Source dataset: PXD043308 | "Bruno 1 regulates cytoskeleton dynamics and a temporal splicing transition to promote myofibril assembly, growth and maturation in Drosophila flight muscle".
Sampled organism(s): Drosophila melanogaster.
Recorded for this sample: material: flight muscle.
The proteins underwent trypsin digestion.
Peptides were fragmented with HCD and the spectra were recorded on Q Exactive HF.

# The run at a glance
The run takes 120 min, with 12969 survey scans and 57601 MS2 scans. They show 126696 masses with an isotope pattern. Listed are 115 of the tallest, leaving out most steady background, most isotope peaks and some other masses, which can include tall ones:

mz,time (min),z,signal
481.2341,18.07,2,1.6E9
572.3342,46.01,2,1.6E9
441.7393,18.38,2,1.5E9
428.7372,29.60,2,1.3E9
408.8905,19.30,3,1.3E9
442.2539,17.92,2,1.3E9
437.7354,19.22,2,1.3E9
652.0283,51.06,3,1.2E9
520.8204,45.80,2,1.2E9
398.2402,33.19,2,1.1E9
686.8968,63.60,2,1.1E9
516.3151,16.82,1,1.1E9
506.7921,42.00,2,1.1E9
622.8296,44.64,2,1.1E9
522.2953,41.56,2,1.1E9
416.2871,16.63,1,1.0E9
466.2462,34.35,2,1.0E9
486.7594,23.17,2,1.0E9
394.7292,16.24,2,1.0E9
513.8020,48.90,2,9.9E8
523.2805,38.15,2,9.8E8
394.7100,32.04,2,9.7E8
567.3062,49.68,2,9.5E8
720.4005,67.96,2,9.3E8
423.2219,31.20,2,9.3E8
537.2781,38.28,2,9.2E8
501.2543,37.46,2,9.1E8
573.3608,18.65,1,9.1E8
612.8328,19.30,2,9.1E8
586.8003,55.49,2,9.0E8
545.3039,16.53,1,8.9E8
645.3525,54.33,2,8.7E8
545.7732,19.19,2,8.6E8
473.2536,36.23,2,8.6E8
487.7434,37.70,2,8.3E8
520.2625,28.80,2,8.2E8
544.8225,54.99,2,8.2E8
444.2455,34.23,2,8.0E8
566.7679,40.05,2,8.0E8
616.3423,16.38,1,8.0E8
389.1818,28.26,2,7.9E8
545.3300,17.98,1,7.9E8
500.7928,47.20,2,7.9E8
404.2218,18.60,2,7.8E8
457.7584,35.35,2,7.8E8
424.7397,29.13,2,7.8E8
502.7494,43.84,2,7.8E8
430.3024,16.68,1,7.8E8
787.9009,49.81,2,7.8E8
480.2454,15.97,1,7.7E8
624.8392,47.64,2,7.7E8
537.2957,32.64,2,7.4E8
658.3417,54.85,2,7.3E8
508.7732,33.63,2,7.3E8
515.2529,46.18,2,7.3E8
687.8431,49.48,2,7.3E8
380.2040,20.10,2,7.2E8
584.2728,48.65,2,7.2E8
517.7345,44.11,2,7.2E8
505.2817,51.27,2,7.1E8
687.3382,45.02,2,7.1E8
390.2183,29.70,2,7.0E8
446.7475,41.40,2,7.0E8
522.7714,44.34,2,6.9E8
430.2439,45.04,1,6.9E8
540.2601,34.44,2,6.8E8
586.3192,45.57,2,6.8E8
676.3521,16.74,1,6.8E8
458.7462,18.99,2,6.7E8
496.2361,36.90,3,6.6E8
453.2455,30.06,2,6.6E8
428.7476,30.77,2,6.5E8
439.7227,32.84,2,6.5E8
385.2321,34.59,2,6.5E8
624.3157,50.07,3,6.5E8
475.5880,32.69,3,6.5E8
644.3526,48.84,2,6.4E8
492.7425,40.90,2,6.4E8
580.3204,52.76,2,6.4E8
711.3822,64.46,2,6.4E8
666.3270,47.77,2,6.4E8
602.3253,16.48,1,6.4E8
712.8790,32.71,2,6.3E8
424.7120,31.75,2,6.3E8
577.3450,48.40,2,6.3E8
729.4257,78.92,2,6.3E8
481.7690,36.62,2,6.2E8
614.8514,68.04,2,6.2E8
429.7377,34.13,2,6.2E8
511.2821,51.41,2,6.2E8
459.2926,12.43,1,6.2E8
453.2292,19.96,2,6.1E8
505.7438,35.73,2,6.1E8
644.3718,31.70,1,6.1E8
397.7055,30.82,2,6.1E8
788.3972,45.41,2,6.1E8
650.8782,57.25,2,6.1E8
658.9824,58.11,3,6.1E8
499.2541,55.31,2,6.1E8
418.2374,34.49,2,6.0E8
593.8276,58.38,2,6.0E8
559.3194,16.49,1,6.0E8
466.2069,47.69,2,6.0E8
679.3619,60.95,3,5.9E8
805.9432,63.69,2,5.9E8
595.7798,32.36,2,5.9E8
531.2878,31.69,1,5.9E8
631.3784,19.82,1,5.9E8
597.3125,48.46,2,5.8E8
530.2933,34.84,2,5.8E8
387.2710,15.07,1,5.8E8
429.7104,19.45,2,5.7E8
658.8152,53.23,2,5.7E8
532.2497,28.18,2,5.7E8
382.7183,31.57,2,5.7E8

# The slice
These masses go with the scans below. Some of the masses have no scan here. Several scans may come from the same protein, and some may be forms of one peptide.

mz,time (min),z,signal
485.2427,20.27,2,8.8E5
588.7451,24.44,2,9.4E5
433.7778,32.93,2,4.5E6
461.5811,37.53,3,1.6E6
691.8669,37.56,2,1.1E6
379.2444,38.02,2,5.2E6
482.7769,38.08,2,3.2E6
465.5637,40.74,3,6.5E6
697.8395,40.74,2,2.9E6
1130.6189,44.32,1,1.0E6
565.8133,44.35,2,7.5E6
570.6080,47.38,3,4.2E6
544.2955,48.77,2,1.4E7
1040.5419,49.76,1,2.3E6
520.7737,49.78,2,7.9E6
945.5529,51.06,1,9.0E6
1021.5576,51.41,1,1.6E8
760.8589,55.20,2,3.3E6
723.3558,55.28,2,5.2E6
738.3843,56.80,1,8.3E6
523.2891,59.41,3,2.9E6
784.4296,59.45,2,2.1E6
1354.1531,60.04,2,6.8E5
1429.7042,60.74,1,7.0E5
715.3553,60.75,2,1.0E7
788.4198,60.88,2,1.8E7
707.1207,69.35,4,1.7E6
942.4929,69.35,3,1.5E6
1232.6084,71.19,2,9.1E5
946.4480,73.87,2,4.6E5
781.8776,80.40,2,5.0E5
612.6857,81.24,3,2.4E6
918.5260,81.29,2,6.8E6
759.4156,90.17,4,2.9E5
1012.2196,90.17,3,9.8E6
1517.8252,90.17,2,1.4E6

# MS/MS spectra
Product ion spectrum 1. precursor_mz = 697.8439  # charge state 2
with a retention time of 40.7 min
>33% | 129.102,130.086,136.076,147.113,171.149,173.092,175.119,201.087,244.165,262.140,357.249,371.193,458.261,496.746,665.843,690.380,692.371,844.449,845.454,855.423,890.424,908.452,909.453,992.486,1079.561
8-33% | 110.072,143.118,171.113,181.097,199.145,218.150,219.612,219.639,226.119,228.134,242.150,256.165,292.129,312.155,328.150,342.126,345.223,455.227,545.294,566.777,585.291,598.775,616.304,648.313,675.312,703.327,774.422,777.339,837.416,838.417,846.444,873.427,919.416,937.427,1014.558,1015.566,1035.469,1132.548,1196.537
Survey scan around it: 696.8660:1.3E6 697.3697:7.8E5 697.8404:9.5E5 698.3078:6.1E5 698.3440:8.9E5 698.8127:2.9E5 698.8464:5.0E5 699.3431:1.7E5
Proposed sequence: VVGM(+15.99)HYFSPVDK
Est. probability: 99%
Protein: Trifunctional enzyme subunit alpha, mitochondrial (Mtpalpha, Q9V397)
Assignments: 110.072 = imm H; 129.102 = y(1)-H2O; 130.086 = y(1)-NH3; 136.076 = imm Y; 147.113 = y(1); 171.149 = a(2); 199.145 = b(2); 256.165 = b(3); 262.140 = y(2); 312.155 = internal PVD; 342.126 = internal GM(+15.99)H; 458.261 = y(4); 496.746 = y(8)++; 545.294 = y(5); 566.777 = y(10)-CH4SO++; 598.775 = y(10)++; 648.313 = y(11)++; 665.843 = prec-CH4SO++; 703.327 = b(6); 837.416 = y(7)-H2O; 855.423 = y(7); 873.427 = b(8)-CH4SO; 919.416 = b(8)-H2O; 937.427 = b(8); 992.486 = y(8); 1132.548 = y(10)-CH4SO; 1196.537 = y(10)

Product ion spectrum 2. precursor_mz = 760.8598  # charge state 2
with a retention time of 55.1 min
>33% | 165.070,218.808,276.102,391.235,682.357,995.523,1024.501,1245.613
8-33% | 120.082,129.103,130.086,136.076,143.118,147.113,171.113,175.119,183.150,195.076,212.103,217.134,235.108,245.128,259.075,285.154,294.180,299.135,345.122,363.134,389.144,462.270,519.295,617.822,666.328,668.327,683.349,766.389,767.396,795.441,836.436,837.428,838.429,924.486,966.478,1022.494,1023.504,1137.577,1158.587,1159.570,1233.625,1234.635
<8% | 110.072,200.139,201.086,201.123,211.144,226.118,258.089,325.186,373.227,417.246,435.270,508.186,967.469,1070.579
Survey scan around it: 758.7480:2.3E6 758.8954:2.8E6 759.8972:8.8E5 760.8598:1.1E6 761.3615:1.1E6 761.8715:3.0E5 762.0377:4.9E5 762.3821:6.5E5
Proposed sequence: M(+15.99)QSYAELYGAPFK
Est. probability: 99%
Protein: Trifunctional enzyme subunit alpha, mitochondrial (Mtpalpha, Q9V397)
Assignments: 120.082 = imm F; 129.103 = y(1)-H2O; 130.086 = y(1)-NH3; 136.076 = imm Y; 147.113 = y(1); 201.086 = internal AE; 212.103 = b(2)-CH4SO; 217.134 = internal PF-CO; 226.118 = internal GAP; 235.108 = internal YA; 245.128 = internal PF; 258.089 = b(2)-H2O; 259.075 = b(2)-NH3; 276.102 = b(2); 294.180 = y(2); 299.135 = b(3)-CH4SO; 345.122 = b(3)-H2O; 363.134 = b(3); 373.227 = y(3)-H2O; 391.235 = y(3); 462.270 = y(4); 508.186 = b(4)-H2O; 519.295 = y(5); 682.357 = y(6); 795.441 = y(7); 924.486 = y(8); 995.523 = y(9); 1158.587 = y(10); 1245.613 = y(11)

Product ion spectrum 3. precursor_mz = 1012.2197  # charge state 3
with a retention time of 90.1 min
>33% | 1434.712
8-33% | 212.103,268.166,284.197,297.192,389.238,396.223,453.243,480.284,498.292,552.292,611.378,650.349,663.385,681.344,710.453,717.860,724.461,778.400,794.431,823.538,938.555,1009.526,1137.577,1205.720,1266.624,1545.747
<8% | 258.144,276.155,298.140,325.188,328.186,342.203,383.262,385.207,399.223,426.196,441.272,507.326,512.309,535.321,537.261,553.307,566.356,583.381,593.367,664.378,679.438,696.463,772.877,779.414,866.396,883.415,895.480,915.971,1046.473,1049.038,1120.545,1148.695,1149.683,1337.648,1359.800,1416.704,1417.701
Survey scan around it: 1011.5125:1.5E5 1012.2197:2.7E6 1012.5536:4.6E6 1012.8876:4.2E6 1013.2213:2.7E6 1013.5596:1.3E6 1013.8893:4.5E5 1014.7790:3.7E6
Proposed sequence: LGIVDLLVDPLGPGLQPAEQNTIEYLEK
Est. probability: 99%
Protein: Trifunctional enzyme subunit alpha, mitochondrial (Mtpalpha, Q9V397)
Assignments: 212.103 = internal GPG; 258.144 = y(2)-H2O; 268.166 = internal PLG; 276.155 = y(2); 284.197 = b(3); 298.140 = internal PAE; 325.188 = internal LGPG; 328.186 = internal IVD; 342.203 = internal DLL; 383.262 = b(4); 385.207 = internal GIVD; 389.238 = y(3); 396.223 = internal PGLQ; 426.196 = internal QPAE; 441.272 = internal IVDL; 480.284 = b(5)-H2O; 498.292 = b(5); 535.321 = internal PLGPGL; 583.381 = a(6); 593.367 = b(6)-H2O; 611.378 = b(6); 681.344 = y(5); 696.463 = a(7); 717.860 = y(12)++; 724.461 = b(7); 772.877 = y(13)-H2O++; 794.431 = y(6); 823.538 = b(8); 895.480 = y(7); 938.555 = b(9); 1009.526 = y(8); 1049.038 = y(19)++; 1120.545 = y(9)-NH3; 1137.577 = y(9); 1148.695 = b(11); 1205.720 = b(12); 1266.624 = y(10); 1337.648 = y(11); 1359.800 = b(14); 1416.704 = y(12)-H2O; 1417.701 = y(12)-NH3; 1434.712 = y(12); 1545.747 = y(13)-NH3

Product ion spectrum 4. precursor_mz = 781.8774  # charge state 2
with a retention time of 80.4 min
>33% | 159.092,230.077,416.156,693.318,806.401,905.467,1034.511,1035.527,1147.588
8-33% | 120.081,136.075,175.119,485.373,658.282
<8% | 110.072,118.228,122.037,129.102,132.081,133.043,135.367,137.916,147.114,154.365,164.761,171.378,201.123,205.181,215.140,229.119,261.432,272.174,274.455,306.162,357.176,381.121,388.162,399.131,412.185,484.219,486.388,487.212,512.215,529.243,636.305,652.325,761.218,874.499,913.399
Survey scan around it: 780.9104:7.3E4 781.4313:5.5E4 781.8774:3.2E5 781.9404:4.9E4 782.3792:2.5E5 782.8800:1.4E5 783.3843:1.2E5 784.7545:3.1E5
Proposed sequence: DNWLEVLGC(+57.02)GIMR
Est. probability: 99%
Protein: Probable phenylalanine--tRNA ligase, mitochondrial (PheRS-m, O16129)
Assignments: 133.043 = imm C(cam); 159.092 = imm W; 175.119 = y(1); 201.123 = internal EV-CO; 229.119 = internal EV; 230.077 = b(2); 306.162 = y(2); 388.162 = a(3); 399.131 = b(3)-NH3; 416.156 = b(3); 512.215 = b(4)-NH3; 529.243 = b(4); 658.282 = b(5); 693.318 = y(6); 806.401 = y(7); 905.467 = y(8); 1034.511 = y(9); 1147.588 = y(10)

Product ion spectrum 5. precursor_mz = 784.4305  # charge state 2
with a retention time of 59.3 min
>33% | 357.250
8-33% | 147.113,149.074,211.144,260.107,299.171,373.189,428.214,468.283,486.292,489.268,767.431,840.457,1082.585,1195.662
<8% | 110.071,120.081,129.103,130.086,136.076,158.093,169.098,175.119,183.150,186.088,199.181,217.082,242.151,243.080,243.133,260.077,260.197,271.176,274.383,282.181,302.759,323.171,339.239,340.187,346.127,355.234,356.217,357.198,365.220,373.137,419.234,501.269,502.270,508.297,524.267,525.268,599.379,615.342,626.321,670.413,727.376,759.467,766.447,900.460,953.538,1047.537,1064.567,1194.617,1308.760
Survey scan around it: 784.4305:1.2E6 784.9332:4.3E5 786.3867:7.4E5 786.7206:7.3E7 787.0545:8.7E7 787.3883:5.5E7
Proposed sequence: MQLLEIITHPGTSK
Est. probability: 99%
Protein: Trifunctional enzyme subunit alpha, mitochondrial (Mtpalpha, Q9V397)
Assignments: 110.071 = imm H; 129.103 = y(1)-H2O; 130.086 = y(1)-NH3; 147.113 = y(1); 243.080 = b(2)-NH3; 260.107 = b(2); 355.234 = internal QLL; 356.217 = internal LLE; 373.189 = b(3); 489.268 = y(5); 626.321 = y(6); 727.376 = y(7); 840.457 = y(8); 953.538 = y(9); 1064.567 = y(10)-H2O; 1082.585 = y(10); 1195.662 = y(11); 1308.760 = y(12)

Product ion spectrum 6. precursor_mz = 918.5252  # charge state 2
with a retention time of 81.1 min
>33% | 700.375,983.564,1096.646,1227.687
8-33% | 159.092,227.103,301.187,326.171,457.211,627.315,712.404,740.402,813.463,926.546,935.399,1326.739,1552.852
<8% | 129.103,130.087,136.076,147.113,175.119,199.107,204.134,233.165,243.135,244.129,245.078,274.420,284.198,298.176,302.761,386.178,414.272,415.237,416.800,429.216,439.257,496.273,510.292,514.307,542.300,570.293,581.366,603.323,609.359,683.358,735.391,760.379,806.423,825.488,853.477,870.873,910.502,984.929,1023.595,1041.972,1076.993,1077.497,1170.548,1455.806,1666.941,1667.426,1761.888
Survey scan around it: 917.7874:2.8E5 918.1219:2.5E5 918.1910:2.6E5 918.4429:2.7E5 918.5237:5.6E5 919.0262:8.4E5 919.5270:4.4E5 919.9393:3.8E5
Proposed sequence: LGLPEVMLGLLPGGGGTVR
Est. probability: 99%
Protein: Trifunctional enzyme subunit alpha, mitochondrial (Mtpalpha, Q9V397)
Assignments: 175.119 = y(1); 199.107 = internal PE-CO; 227.103 = internal PE; 284.198 = b(3); 326.171 = internal PEV; 415.237 = y(4)-NH3; 439.257 = internal LPEV; 457.211 = internal PEVM; 510.292 = b(5); 570.293 = internal PEVML; 581.366 = a(6); 603.323 = y(7); 609.359 = b(6); 627.315 = internal PEVMLG; 700.375 = y(8); 712.404 = a(7); 740.402 = b(7); 813.463 = y(9); 825.488 = a(8); 853.477 = b(8); 910.502 = b(9); 926.546 = y(10); 983.564 = y(11); 1023.595 = b(10); 1096.646 = y(12); 1227.687 = y(13); 1455.806 = y(15); 1552.852 = y(16)

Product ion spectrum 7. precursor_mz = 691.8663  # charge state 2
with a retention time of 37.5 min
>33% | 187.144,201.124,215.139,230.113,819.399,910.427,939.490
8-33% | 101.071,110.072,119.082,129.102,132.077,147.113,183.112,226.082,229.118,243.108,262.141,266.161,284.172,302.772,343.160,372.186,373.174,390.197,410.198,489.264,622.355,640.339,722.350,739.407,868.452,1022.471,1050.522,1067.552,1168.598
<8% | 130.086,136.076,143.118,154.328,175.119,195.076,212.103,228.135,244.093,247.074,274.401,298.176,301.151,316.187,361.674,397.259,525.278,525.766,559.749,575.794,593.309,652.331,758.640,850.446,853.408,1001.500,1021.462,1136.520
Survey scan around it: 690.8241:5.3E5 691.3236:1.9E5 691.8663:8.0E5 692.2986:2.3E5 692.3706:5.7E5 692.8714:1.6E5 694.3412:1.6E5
Proposed sequence: TLTQAEVNEIHK
Est. probability: 99%
Protein: Probable phenylalanine--tRNA ligase, mitochondrial (PheRS-m, O16129)
Assignments: 101.071 = imm Q; 110.072 = imm H; 129.102 = y(1)-H2O; 130.086 = y(1)-NH3; 147.113 = y(1); 187.144 = a(2); 201.124 = internal EV-CO; 212.103 = internal TQ-H2O; 215.139 = b(2); 226.082 = internal NE-H2O; 229.118 = internal EV; 230.113 = internal TQ; 244.093 = internal NE; 266.161 = y(2)-H2O; 284.172 = y(2); 298.176 = b(3)-H2O; 301.151 = internal TQA; 316.187 = b(3); 343.160 = internal EVN; 397.259 = y(3); 525.278 = y(9)-H2O++; 525.766 = y(9)-NH3++; 575.794 = y(10)-H2O++; 640.339 = y(5); 739.407 = y(6); 850.446 = y(7)-H2O; 868.452 = y(7); 939.490 = y(8); 1050.522 = y(9)-NH3; 1067.552 = y(9); 1168.598 = y(10)

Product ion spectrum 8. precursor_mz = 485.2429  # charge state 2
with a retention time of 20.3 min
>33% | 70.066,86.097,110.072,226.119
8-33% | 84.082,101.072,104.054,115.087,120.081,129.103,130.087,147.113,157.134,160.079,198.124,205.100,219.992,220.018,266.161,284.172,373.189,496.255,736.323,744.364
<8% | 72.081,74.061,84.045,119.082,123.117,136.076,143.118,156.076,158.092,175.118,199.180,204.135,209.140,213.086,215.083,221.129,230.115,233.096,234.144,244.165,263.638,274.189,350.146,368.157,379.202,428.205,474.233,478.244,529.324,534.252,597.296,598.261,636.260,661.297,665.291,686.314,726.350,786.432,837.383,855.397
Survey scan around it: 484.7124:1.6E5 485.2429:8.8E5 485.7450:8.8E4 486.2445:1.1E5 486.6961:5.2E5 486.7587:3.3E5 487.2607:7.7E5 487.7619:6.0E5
Proposed sequence: PQFTPDHK
Est. probability: 98%
Protein: SURF1-like protein (Surf1, Q9U4F3)
Assignments: 70.066 = imm P; 74.061 = imm T; 84.045 = imm Q-NH3; 84.082 = imm K-NH3; 101.072 = imm Q; 110.072 = imm H; 120.081 = imm F; 129.103 = y(1)-H2O; 130.087 = y(1)-NH3; 147.113 = y(1); 198.124 = a(2); 213.086 = internal PD; 226.119 = b(2); 266.161 = y(2)-H2O; 284.172 = y(2); 350.146 = internal PDH; 373.189 = b(3); 428.205 = y(7)-NH3++; 474.233 = b(4); 478.244 = y(4)-H2O; 496.255 = y(4); 597.296 = y(5); 686.314 = b(6); 726.350 = y(6)-H2O; 744.364 = y(6); 855.397 = y(7)-NH3

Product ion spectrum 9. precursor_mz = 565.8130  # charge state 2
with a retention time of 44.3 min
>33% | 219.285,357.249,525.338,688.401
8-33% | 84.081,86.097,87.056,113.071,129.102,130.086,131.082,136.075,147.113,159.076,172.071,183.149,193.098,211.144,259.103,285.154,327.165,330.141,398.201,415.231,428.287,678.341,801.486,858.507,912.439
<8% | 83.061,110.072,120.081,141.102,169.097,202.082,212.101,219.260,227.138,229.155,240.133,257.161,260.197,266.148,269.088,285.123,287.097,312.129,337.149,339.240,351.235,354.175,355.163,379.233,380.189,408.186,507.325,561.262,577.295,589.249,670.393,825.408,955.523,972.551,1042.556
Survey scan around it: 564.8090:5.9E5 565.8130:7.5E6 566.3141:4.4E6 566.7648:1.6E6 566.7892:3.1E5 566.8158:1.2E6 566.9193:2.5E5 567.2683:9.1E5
Proposed sequence: ASNGLYPAPLK
Est. probability: 99%
Protein: Trifunctional enzyme subunit alpha, mitochondrial (Mtpalpha, Q9V397)
Assignments: 84.081 = imm K-NH3; 86.097 = imm L/I; 87.056 = imm N; 129.102 = y(1)-H2O; 130.086 = y(1)-NH3; 131.082 = a(2); 136.075 = imm Y; 141.102 = internal PA-CO; 147.113 = y(1); 159.076 = b(2); 169.097 = internal PA; 172.071 = internal NG; 183.149 = internal PL-CO; 202.082 = internal SN; 211.144 = internal PL; 259.103 = internal SNG; 260.197 = y(2); 266.148 = internal PAP; 285.154 = internal NGL; 312.129 = b(4)-H2O; 330.141 = b(4); 339.240 = y(3)-H2O; 357.249 = y(3); 379.233 = internal PAPL; 428.287 = y(4); 525.338 = y(5); 688.401 = y(6); 801.486 = y(7); 858.507 = y(8); 955.523 = y(9)-NH3; 972.551 = y(9); 1042.556 = y(10)-NH3

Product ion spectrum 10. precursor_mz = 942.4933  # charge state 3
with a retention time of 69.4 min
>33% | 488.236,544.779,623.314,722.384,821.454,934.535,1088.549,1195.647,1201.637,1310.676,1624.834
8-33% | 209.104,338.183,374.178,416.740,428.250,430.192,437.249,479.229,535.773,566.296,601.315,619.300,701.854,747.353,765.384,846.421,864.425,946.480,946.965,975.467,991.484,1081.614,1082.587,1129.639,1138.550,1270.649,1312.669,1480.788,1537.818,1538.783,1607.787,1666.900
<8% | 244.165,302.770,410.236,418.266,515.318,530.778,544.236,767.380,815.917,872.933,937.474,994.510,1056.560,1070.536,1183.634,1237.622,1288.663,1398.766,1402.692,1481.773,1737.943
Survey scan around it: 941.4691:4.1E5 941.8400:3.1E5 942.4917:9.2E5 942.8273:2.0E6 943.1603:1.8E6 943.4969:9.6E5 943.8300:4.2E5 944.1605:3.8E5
Proposed sequence: AHTTAHQVELISGGLDNFLVVGEVYR
Est. probability: 99%
Protein: Probable phenylalanine--tRNA ligase, mitochondrial (PheRS-m, O16129)
Assignments: 209.104 = b(2); 338.183 = y(2); 374.178 = b(7)++; 437.249 = y(3); 479.229 = b(9)-H2O++; 488.236 = b(9)++; 535.773 = b(10)-H2O++; 544.779 = b(10)++; 566.296 = y(4); 601.315 = b(11)++; 619.300 = b(6); 623.314 = y(5); 701.854 = b(14)++; 722.384 = y(6); 747.353 = b(7); 815.917 = b(16)++; 821.454 = y(7); 846.421 = b(8); 864.425 = b(17)-NH3++; 872.933 = b(17)++; 934.535 = y(8); 937.474 = b(18)-H2O++; 946.480 = b(18)++; 975.467 = b(9); 994.510 = b(19)-NH3++; 1070.536 = b(10)-H2O; 1081.614 = y(9); 1088.549 = b(10); 1183.634 = b(11)-H2O; 1195.647 = y(10); 1201.637 = b(11); 1270.649 = b(12)-H2O; 1288.663 = b(12); 1310.676 = y(11); 1402.692 = b(14); 1480.788 = y(13); 1537.818 = y(14); 1607.787 = y(15)-NH3; 1624.834 = y(15); 1737.943 = y(16)
Another precursor seems to contribute: TAAIHAEAPEFVQM(+15.99)SVEQEILVTGIK, charge 3, m/z 943.16; its peaks: 418.266 = y(4); 991.484 = b(10); 1138.550 = b(11); 1237.622 = b(12)

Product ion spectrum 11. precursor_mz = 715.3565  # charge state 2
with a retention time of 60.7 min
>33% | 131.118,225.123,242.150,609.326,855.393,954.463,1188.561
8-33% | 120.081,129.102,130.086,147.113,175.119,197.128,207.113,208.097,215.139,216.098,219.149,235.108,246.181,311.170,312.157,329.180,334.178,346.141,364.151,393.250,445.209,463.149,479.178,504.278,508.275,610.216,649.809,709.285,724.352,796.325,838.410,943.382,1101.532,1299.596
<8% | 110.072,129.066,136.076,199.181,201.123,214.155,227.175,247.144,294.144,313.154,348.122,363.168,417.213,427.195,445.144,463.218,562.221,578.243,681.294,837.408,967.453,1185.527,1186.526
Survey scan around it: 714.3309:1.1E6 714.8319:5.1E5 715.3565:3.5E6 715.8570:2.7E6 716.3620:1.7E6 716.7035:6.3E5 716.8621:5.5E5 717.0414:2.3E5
Proposed sequence: IQSFVMDTDFVK
Est. probability: 99%
Protein: Trifunctional enzyme subunit alpha, mitochondrial (Mtpalpha, Q9V397)
Assignments: 120.081 = imm F; 129.102 = y(1)-H2O; 130.086 = y(1)-NH3; 147.113 = y(1); 207.113 = internal SF-CO; 214.155 = a(2); 216.098 = internal QS; 219.149 = internal FV-CO; 225.123 = b(2)-NH3; 235.108 = internal SF; 242.150 = b(2); 246.181 = y(2); 247.144 = internal FV; 311.170 = b(3)-H2O; 312.157 = b(3)-NH3; 329.180 = b(3); 334.178 = internal SFV; 346.141 = internal VMD; 348.122 = internal MDT; 363.168 = internal QSF; 364.151 = internal TDF; 393.250 = y(3); 463.149 = internal MDTD; 463.218 = internal TDFV; 479.178 = internal DTDF; 508.275 = y(4); 609.326 = y(5); 649.809 = y(11)-H2O++; 724.352 = y(6); 855.393 = y(7); 954.463 = y(8); 1101.532 = y(9); 1188.561 = y(10); 1299.596 = y(11)-NH3

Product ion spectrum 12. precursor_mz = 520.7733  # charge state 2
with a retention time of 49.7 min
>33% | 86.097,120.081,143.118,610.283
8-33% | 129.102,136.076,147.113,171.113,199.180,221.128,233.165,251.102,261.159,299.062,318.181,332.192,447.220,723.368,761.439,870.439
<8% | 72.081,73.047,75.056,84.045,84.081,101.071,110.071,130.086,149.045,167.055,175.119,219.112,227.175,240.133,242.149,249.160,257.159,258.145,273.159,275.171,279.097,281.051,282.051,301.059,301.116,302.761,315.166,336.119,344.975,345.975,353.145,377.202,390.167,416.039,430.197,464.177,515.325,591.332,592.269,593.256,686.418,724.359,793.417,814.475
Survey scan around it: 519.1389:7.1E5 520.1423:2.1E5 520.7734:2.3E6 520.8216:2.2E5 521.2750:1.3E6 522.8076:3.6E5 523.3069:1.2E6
Proposed sequence: GIFLYDGQK
Est. probability: 99%
Protein: Trifunctional enzyme subunit alpha, mitochondrial (Mtpalpha, Q9V397)
Assignments: 84.045 = imm Q-NH3; 84.081 = imm K-NH3; 86.097 = imm L/I; 101.071 = imm Q; 120.081 = imm F; 129.102 = y(1)-H2O; 130.086 = y(1)-NH3; 136.076 = imm Y; 143.118 = a(2); 147.113 = y(1); 171.113 = b(2); 233.165 = internal IF-CO; 251.102 = internal YD-CO; 257.159 = y(2)-H2O; 258.145 = y(2)-NH3; 261.159 = internal IF; 275.171 = y(2); 279.097 = internal YD; 301.116 = internal DGQ; 315.166 = y(3)-NH3; 318.181 = b(3); 332.192 = y(3); 336.119 = internal YDG; 430.197 = y(4)-NH3; 447.220 = y(4); 464.177 = internal YDGQ; 592.269 = y(5)-H2O; 593.256 = y(5)-NH3; 610.283 = y(5); 723.368 = y(6); 870.439 = y(7)

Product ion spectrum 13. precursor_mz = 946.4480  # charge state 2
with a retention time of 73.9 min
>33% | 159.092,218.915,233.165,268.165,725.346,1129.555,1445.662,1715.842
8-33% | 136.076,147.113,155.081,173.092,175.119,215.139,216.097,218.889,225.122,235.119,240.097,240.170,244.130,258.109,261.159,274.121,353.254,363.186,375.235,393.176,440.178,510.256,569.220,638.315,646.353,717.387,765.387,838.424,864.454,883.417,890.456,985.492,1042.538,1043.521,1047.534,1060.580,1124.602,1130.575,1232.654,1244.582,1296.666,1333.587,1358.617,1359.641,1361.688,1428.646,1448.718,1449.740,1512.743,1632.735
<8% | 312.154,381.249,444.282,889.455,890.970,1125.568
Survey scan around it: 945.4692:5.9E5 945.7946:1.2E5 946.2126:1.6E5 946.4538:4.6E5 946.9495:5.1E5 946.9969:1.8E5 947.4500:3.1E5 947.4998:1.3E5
Proposed sequence: LFWSNDSGFLSQFSEK
Est. probability: 99%
Protein: Probable phenylalanine--tRNA ligase, mitochondrial (PheRS-m, O16129)
Assignments: 147.113 = y(1); 159.092 = imm W; 233.165 = a(2); 261.159 = b(2); 363.186 = y(3); 510.256 = y(4); 638.315 = y(5); 725.346 = y(6); 838.424 = y(7); 985.492 = y(8); 1042.538 = y(9); 1129.555 = y(10); 1244.582 = y(11); 1358.617 = y(12); 1428.646 = y(13)-NH3; 1445.662 = y(13)

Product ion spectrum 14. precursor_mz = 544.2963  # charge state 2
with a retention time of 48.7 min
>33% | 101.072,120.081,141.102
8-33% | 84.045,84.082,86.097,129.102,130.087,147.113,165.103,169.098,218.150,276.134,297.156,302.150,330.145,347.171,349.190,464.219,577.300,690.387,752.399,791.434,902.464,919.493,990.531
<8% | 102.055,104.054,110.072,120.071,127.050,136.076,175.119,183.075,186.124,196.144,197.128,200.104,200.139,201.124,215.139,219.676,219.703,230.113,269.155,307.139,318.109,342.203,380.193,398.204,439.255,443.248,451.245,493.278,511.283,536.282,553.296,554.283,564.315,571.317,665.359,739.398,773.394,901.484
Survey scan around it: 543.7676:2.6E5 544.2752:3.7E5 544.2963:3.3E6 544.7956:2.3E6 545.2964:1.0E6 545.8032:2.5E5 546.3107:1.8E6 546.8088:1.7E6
Proposed sequence: PAQTLLDMAK
Est. probability: 99%
Protein: Trifunctional enzyme subunit alpha, mitochondrial (Mtpalpha, Q9V397)
Assignments: 84.045 = imm Q-NH3; 84.082 = imm K-NH3; 86.097 = imm L/I; 101.072 = imm Q; 104.054 = imm M; 129.102 = y(1)-H2O; 130.087 = y(1)-NH3; 141.102 = a(2); 147.113 = y(1); 169.098 = b(2); 197.128 = internal TL-H2O; 200.104 = internal AQ; 200.139 = y(2)-H2O; 201.124 = y(2)-NH3; 215.139 = internal TL; 218.150 = y(2); 230.113 = internal QT; 297.156 = b(3); 342.203 = internal LLD; 349.190 = y(3); 380.193 = b(4)-H2O; 398.204 = b(4); 443.248 = internal TLLD; 451.245 = y(8)-H2O++; 464.219 = y(4); 493.278 = b(5)-H2O; 511.283 = b(5); 577.300 = y(5); 690.387 = y(6); 739.398 = b(7); 791.434 = y(7); 901.484 = y(8)-H2O; 902.464 = y(8)-NH3; 919.493 = y(8); 990.531 = y(9)

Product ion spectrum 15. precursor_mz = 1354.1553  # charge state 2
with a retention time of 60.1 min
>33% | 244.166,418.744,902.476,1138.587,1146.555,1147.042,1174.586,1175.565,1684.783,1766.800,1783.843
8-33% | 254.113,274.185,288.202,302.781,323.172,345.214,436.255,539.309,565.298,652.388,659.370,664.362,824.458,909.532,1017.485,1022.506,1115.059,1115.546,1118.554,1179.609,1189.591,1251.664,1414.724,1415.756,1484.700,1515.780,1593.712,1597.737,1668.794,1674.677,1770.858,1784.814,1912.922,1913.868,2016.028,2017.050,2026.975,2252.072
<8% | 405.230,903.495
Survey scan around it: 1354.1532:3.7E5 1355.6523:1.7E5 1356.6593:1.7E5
Proposed sequence: SPSSPPQLEVSGSTYATDGWTNVTPK isolated at M+1
Est. probability: 90%
Protein: Probable phenylalanine--tRNA ligase, mitochondrial (PheRS-m, O16129)
Assignments: 244.166 = y(2); 254.113 = b(3)-H2O; 323.172 = internal PPQ; 345.214 = y(3); 436.255 = internal PPQL; 565.298 = internal PPQLE; 659.370 = y(6); 902.476 = y(8); 1017.485 = y(9); 1022.506 = b(10); 1118.554 = y(10); 1174.586 = y(22)++; 1189.591 = y(11); 1597.737 = y(15); 1684.783 = y(16); 1766.800 = y(17)-NH3; 1783.843 = y(17); 1912.922 = y(18)

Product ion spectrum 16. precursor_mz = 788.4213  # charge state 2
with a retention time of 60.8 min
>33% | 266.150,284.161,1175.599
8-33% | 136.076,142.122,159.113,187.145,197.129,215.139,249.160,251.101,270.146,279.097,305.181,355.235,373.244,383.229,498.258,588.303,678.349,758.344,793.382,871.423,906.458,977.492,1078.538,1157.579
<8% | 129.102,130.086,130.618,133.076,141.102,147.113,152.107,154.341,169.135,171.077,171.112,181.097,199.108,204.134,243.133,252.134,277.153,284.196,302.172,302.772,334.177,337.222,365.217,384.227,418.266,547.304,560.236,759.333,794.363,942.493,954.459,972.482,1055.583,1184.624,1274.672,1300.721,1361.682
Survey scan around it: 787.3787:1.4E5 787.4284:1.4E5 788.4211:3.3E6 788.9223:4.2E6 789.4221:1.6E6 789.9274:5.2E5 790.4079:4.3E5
Proposed sequence: LTSVPTALDMELTGK
Est. probability: 99%
Protein: Trifunctional enzyme subunit alpha, mitochondrial (Mtpalpha, Q9V397)
Assignments: 129.102 = y(1)-H2O; 130.086 = y(1)-NH3; 147.113 = y(1); 171.112 = internal PT-CO; 181.097 = internal PT-H2O; 187.145 = a(2); 197.129 = b(2)-H2O; 199.108 = internal PT; 204.134 = y(2); 215.139 = b(2); 243.133 = internal EL; 252.134 = internal PTA-H2O; 270.146 = internal PTA; 284.161 = b(3)-H2O; 302.172 = b(3); 305.181 = y(3); 383.229 = b(4)-H2O; 418.266 = y(4); 498.258 = internal PTALD; 547.304 = y(5); 588.303 = y(11)++; 678.349 = y(6); 793.382 = y(7); 906.458 = y(8); 977.492 = y(9); 1078.538 = y(10); 1157.579 = y(11)-H2O; 1175.599 = y(11); 1274.672 = y(12); 1361.682 = y(13)

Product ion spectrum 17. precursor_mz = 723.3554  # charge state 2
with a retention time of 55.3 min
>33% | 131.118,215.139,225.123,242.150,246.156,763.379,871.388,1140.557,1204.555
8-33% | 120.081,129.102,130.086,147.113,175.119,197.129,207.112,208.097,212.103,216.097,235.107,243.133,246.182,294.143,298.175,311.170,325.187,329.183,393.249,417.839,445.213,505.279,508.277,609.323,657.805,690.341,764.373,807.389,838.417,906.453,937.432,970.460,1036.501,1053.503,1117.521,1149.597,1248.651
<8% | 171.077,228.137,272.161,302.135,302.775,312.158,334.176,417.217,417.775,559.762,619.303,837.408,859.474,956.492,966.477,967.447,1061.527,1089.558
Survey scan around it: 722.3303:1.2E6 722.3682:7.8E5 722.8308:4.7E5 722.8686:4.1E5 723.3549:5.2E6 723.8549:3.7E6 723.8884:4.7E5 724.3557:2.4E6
Compared with scan 11, this peptide measures about 16.00 Da heavier. Shared peaks include scan 11's b(2), b(3), y(1), y(2), y(3), y(4) and y(5). Moved by the same mass: that scan's y(7) to 871.388, y(8) to 970.460, y(9) to 1117.521, y(10) to 1204.555.
Proposed sequence: IQSFVM(+15.99)DTDFVK
Est. probability: 99%
Protein: Trifunctional enzyme subunit alpha, mitochondrial (Mtpalpha, Q9V397)
Assignments: 120.081 = imm F; 129.102 = y(1)-H2O; 130.086 = y(1)-NH3; 147.113 = y(1); 225.123 = b(2)-NH3; 242.150 = b(2); 246.182 = y(2); 311.170 = b(3)-H2O; 312.158 = b(3)-NH3; 329.183 = b(3); 334.176 = internal SFV; 393.249 = y(3); 508.277 = y(4); 609.323 = y(5); 657.805 = y(11)-H2O++; 807.389 = y(7)-CH4SO; 871.388 = y(7); 906.453 = y(8)-CH4SO; 970.460 = y(8); 1117.521 = y(9); 1140.557 = y(10)-CH4SO; 1204.555 = y(10)
Another precursor seems to contribute: TPVLVGEYLNGER, charge 2, m/z 723.89; its peaks: 175.119 = y(1); 298.175 = b(3); 937.432 = y(8); 1036.501 = y(9); 1149.597 = y(10); 1248.651 = y(11)

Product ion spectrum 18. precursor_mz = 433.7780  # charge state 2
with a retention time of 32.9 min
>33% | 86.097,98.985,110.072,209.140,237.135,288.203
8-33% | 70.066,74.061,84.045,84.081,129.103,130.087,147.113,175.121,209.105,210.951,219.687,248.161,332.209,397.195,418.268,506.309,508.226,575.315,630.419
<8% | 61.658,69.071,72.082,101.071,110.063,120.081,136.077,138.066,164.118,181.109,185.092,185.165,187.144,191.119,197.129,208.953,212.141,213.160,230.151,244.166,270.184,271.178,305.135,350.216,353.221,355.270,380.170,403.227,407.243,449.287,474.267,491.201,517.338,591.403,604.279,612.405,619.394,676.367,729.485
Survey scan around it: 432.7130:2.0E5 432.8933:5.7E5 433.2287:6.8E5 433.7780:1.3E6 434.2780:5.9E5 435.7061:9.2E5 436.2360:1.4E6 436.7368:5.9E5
Proposed sequence: HVLVGLTK
Est. probability: 99%
Protein: Probable phenylalanine--tRNA ligase, mitochondrial (PheRS-m, O16129)
Assignments: 72.082 = imm V; 74.061 = imm T; 84.081 = imm K-NH3; 86.097 = imm L/I; 110.072 = imm H; 129.103 = y(1)-H2O; 130.087 = y(1)-NH3; 147.113 = y(1); 185.165 = internal VL-CO; 209.140 = a(2); 213.160 = internal VL; 230.151 = y(2)-H2O; 237.135 = b(2); 248.161 = y(2); 270.184 = internal LVG; 332.209 = b(3)-H2O; 350.216 = b(3); 418.268 = y(4); 449.287 = b(4); 506.309 = b(5); 517.338 = y(5); 612.405 = y(6)-H2O; 619.394 = b(6); 630.419 = y(6); 729.485 = y(7)
Another precursor seems to contribute: HANGQITTADLR, charge 3, m/z 432.89; its peaks: 175.121 = y(1); 209.105 = b(2); 288.203 = y(2); 380.170 = b(4); 403.227 = y(3); 474.267 = y(4); 508.226 = b(5); 575.315 = y(5); 676.367 = y(6)

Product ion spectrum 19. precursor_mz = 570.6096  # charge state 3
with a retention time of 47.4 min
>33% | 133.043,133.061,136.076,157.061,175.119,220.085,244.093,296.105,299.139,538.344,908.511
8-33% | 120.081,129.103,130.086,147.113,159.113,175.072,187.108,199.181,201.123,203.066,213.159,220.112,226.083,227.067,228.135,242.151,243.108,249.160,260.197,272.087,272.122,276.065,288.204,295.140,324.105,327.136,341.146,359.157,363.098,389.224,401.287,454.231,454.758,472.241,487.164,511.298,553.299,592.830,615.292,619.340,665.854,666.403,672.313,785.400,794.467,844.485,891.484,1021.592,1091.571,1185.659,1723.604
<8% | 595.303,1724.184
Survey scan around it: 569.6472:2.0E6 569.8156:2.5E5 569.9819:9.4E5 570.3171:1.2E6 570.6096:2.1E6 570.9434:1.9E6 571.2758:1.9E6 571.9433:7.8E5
Proposed sequence: SDC(+57.02)YYINQQHLLR
Est. probability: 99%
Protein: Probable phenylalanine--tRNA ligase, mitochondrial (PheRS-m, O16129)
Assignments: 133.043 = imm C(cam); 136.076 = imm Y; 175.072 = a(2); 175.119 = y(1); 203.066 = b(2); 288.204 = y(2); 363.098 = b(3); 389.224 = y(6)-NH3++; 401.287 = y(3); 454.758 = y(7)++; 487.164 = internal C(+57.02)YY; 511.298 = y(8)++; 538.344 = y(4); 592.830 = y(9)++; 665.854 = y(10)-NH3++; 666.403 = y(5); 794.467 = y(6); 891.484 = y(7)-NH3; 908.511 = y(7); 1021.592 = y(8)

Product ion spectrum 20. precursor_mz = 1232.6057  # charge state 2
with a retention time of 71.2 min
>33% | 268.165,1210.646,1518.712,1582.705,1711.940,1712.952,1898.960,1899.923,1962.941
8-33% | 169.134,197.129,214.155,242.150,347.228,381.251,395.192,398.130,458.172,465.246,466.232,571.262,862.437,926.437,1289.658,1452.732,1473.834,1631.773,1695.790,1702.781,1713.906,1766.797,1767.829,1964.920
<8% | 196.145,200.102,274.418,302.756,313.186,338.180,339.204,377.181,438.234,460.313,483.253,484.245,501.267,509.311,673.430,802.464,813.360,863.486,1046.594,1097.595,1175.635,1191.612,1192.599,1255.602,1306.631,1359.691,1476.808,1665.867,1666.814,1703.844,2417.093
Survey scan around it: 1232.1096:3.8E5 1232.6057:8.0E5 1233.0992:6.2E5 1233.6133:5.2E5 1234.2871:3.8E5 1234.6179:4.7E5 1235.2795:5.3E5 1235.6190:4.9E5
Proposed sequence: QLSTAPVALPDDLTDLAQM(+15.99)EYR isolated at M+1
Est. probability: 90%
Protein: SURF1-like protein (Surf1, Q9U4F3)
Assignments: 214.155 = a(2); 242.150 = b(2); 268.165 = internal APV; 313.186 = internal LAQ; 338.180 = y(2); 339.204 = internal APVA; 381.251 = internal PVAL; 483.253 = b(5)-H2O; 484.245 = b(5)-NH3; 501.267 = b(5); 813.360 = y(6); 862.437 = y(7)-CH4SO; 863.486 = b(9)-H2O; 926.437 = y(7); 1191.612 = b(12)-NH3; 1255.602 = y(10); 1306.631 = y(11)-CH4SO; 1518.712 = y(13)-CH4SO; 1582.705 = y(13); 1695.790 = y(14); 1766.797 = y(15); 1898.960 = y(17)-CH4SO; 1962.941 = y(17)

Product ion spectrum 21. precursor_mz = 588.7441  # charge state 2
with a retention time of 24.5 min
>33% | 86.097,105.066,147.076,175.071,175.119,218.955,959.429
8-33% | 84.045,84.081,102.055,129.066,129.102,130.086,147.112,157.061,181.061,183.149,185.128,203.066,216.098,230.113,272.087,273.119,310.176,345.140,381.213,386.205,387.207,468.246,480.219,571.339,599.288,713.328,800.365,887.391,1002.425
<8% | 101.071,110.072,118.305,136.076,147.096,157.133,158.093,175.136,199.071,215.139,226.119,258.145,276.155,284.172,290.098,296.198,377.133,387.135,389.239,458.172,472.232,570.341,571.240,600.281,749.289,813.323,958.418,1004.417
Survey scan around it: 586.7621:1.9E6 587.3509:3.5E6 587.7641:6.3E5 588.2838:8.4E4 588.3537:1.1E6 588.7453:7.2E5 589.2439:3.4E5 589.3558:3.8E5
Proposed sequence: SSDSSNMSAYK
Est. probability: 99%
Protein: Cytochrome c oxidase subunit 6B1 (CG14235-RA, C1C592)
Assignments: 84.081 = imm K-NH3; 129.102 = y(1)-H2O; 130.086 = y(1)-NH3; 136.076 = imm Y; 147.076 = a(2); 147.112 = y(1); 157.061 = b(2)-H2O; 175.071 = b(2); 272.087 = b(3)-H2O; 290.098 = b(3); 310.176 = y(2); 377.133 = b(4); 381.213 = y(3); 468.246 = y(4); 599.288 = y(5); 713.328 = y(6); 800.365 = y(7); 887.391 = y(8); 1002.425 = y(9)

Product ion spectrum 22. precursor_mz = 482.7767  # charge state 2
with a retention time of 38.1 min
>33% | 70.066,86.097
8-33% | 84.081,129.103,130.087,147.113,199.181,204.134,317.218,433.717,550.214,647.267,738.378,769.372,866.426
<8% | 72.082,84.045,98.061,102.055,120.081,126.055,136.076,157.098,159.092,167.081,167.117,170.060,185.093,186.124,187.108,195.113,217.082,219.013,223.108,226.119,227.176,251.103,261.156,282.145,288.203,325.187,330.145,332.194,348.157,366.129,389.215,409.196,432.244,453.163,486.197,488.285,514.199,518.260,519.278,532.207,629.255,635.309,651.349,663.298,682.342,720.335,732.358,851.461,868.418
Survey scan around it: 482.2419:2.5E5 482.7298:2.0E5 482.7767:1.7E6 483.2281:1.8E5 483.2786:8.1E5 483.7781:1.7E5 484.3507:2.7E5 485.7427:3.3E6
Proposed sequence: ILSYVGANK
Est. probability: 99%
Protein: Probable phenylalanine--tRNA ligase, mitochondrial (PheRS-m, O16129)
Assignments: 72.082 = imm V; 84.081 = imm K-NH3; 86.097 = imm L/I; 129.103 = y(1)-H2O; 130.087 = y(1)-NH3; 136.076 = imm Y; 147.113 = y(1); 195.113 = y(4)++; 199.181 = a(2); 227.176 = b(2); 261.156 = y(2); 332.194 = y(3); 389.215 = y(4); 488.285 = y(5); 651.349 = y(6); 738.378 = y(7); 851.461 = y(8)

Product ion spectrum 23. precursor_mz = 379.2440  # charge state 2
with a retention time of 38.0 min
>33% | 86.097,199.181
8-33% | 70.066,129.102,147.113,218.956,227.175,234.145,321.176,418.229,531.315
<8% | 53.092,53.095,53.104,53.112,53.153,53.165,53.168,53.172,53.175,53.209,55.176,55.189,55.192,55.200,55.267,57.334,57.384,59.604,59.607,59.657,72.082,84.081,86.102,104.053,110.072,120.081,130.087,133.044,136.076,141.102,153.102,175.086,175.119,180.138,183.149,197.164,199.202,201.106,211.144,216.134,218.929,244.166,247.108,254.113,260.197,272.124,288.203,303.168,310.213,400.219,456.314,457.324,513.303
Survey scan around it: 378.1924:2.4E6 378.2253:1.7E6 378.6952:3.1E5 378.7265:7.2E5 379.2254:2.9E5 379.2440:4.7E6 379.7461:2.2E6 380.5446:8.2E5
Proposed sequence: LILPSSK
Est. probability: 98%
Protein: Probable phenylalanine--tRNA ligase, mitochondrial (PheRS-m, O16129)
Assignments: 70.066 = imm P; 84.081 = imm K-NH3; 86.097 = imm L/I; 129.102 = y(1)-H2O; 130.087 = y(1)-NH3; 147.113 = y(1); 183.149 = internal LP-CO; 199.181 = a(2); 201.106 = y(4)-NH3++; 211.144 = internal LP; 216.134 = y(2)-H2O; 227.175 = b(2); 234.145 = y(2); 254.113 = internal PSS-H2O; 272.124 = internal PSS; 303.168 = y(3)-H2O; 321.176 = y(3); 400.219 = y(4)-H2O; 418.229 = y(4); 513.303 = y(5)-H2O; 531.315 = y(5)

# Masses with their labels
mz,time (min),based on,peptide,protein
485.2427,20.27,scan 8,PQFTPDHK,Surf1
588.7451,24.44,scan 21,SSDSSNMSAYK,Cytochrome c oxidase subunit 6B1 (C1C592)
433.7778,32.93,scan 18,HVLVGLTK,PheRS-m
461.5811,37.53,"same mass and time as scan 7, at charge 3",TLTQAEVNEIHK,PheRS-m
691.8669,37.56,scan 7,TLTQAEVNEIHK,PheRS-m
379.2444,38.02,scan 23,LILPSSK,PheRS-m
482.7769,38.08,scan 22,ILSYVGANK,PheRS-m
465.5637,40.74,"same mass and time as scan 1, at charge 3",VVGM(+15.99)HYFSPVDK,Mtpalpha
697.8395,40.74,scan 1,VVGM(+15.99)HYFSPVDK,Mtpalpha
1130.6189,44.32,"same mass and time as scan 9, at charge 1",ASNGLYPAPLK,Mtpalpha
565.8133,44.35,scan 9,ASNGLYPAPLK,Mtpalpha
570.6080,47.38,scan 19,SDC(+57.02)YYINQQHLLR,PheRS-m
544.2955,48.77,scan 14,PAQTLLDMAK,Mtpalpha
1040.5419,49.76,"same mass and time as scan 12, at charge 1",GIFLYDGQK,Mtpalpha
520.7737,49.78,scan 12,GIFLYDGQK,Mtpalpha
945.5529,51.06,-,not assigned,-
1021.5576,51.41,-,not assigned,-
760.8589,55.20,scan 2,M(+15.99)QSYAELYGAPFK,Mtpalpha
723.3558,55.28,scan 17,IQSFVM(+15.99)DTDFVK,Mtpalpha
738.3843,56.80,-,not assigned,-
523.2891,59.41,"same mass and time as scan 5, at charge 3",MQLLEIITHPGTSK,Mtpalpha
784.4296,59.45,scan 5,MQLLEIITHPGTSK,Mtpalpha
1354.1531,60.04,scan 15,SPSSPPQLEVSGSTYATDGWTNVTPK isolated at M+1,PheRS-m
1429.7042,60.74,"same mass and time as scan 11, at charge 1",IQSFVMDTDFVK,Mtpalpha
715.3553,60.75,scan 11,IQSFVMDTDFVK,Mtpalpha
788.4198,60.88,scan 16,LTSVPTALDMELTGK,Mtpalpha
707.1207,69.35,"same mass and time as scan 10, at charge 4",AHTTAHQVELISGGLDNFLVVGEVYR,PheRS-m
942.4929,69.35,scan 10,AHTTAHQVELISGGLDNFLVVGEVYR,PheRS-m
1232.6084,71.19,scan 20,QLSTAPVALPDDLTDLAQM(+15.99)EYR isolated at M+1,Surf1
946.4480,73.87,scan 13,LFWSNDSGFLSQFSEK,PheRS-m
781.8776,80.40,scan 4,DNWLEVLGC(+57.02)GIMR,PheRS-m
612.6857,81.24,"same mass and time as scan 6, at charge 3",LGLPEVMLGLLPGGGGTVR,Mtpalpha
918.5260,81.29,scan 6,LGLPEVMLGLLPGGGGTVR,Mtpalpha
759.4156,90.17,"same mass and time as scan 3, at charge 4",LGIVDLLVDPLGPGLQPAEQNTIEYLEK,Mtpalpha
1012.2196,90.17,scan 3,LGIVDLLVDPLGPGLQPAEQNTIEYLEK,Mtpalpha
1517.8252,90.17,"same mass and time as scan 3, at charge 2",LGIVDLLVDPLGPGLQPAEQNTIEYLEK,Mtpalpha

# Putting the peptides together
- Scans 1, 2, 3, 5, 6, 9, 11, 12, 14, 16 and 17: 10 peptides of Trifunctional enzyme subunit alpha, mitochondrial (Mtpalpha, Q9V397). These scans cover residues 180-198, 202-216, 226-253, 280-291, 305-315, 506-531, 647-655 and 746-768 of its 783 residues.
- Scans 4, 7, 10, 13, 15, 18, 19, 22 and 23: 9 peptides of Probable phenylalanine--tRNA ligase, mitochondrial (PheRS-m, O16129). These scans cover residues 29-63, 126-164, 213-219, 243-250, 281-293, 329-344 and 427-438 of its 453 residues.
- Scans 8 and 20: 2 peptides of SURF1-like protein (Surf1, Q9U4F3). These scans cover residues 98-119 and 216-223 of its 300 residues.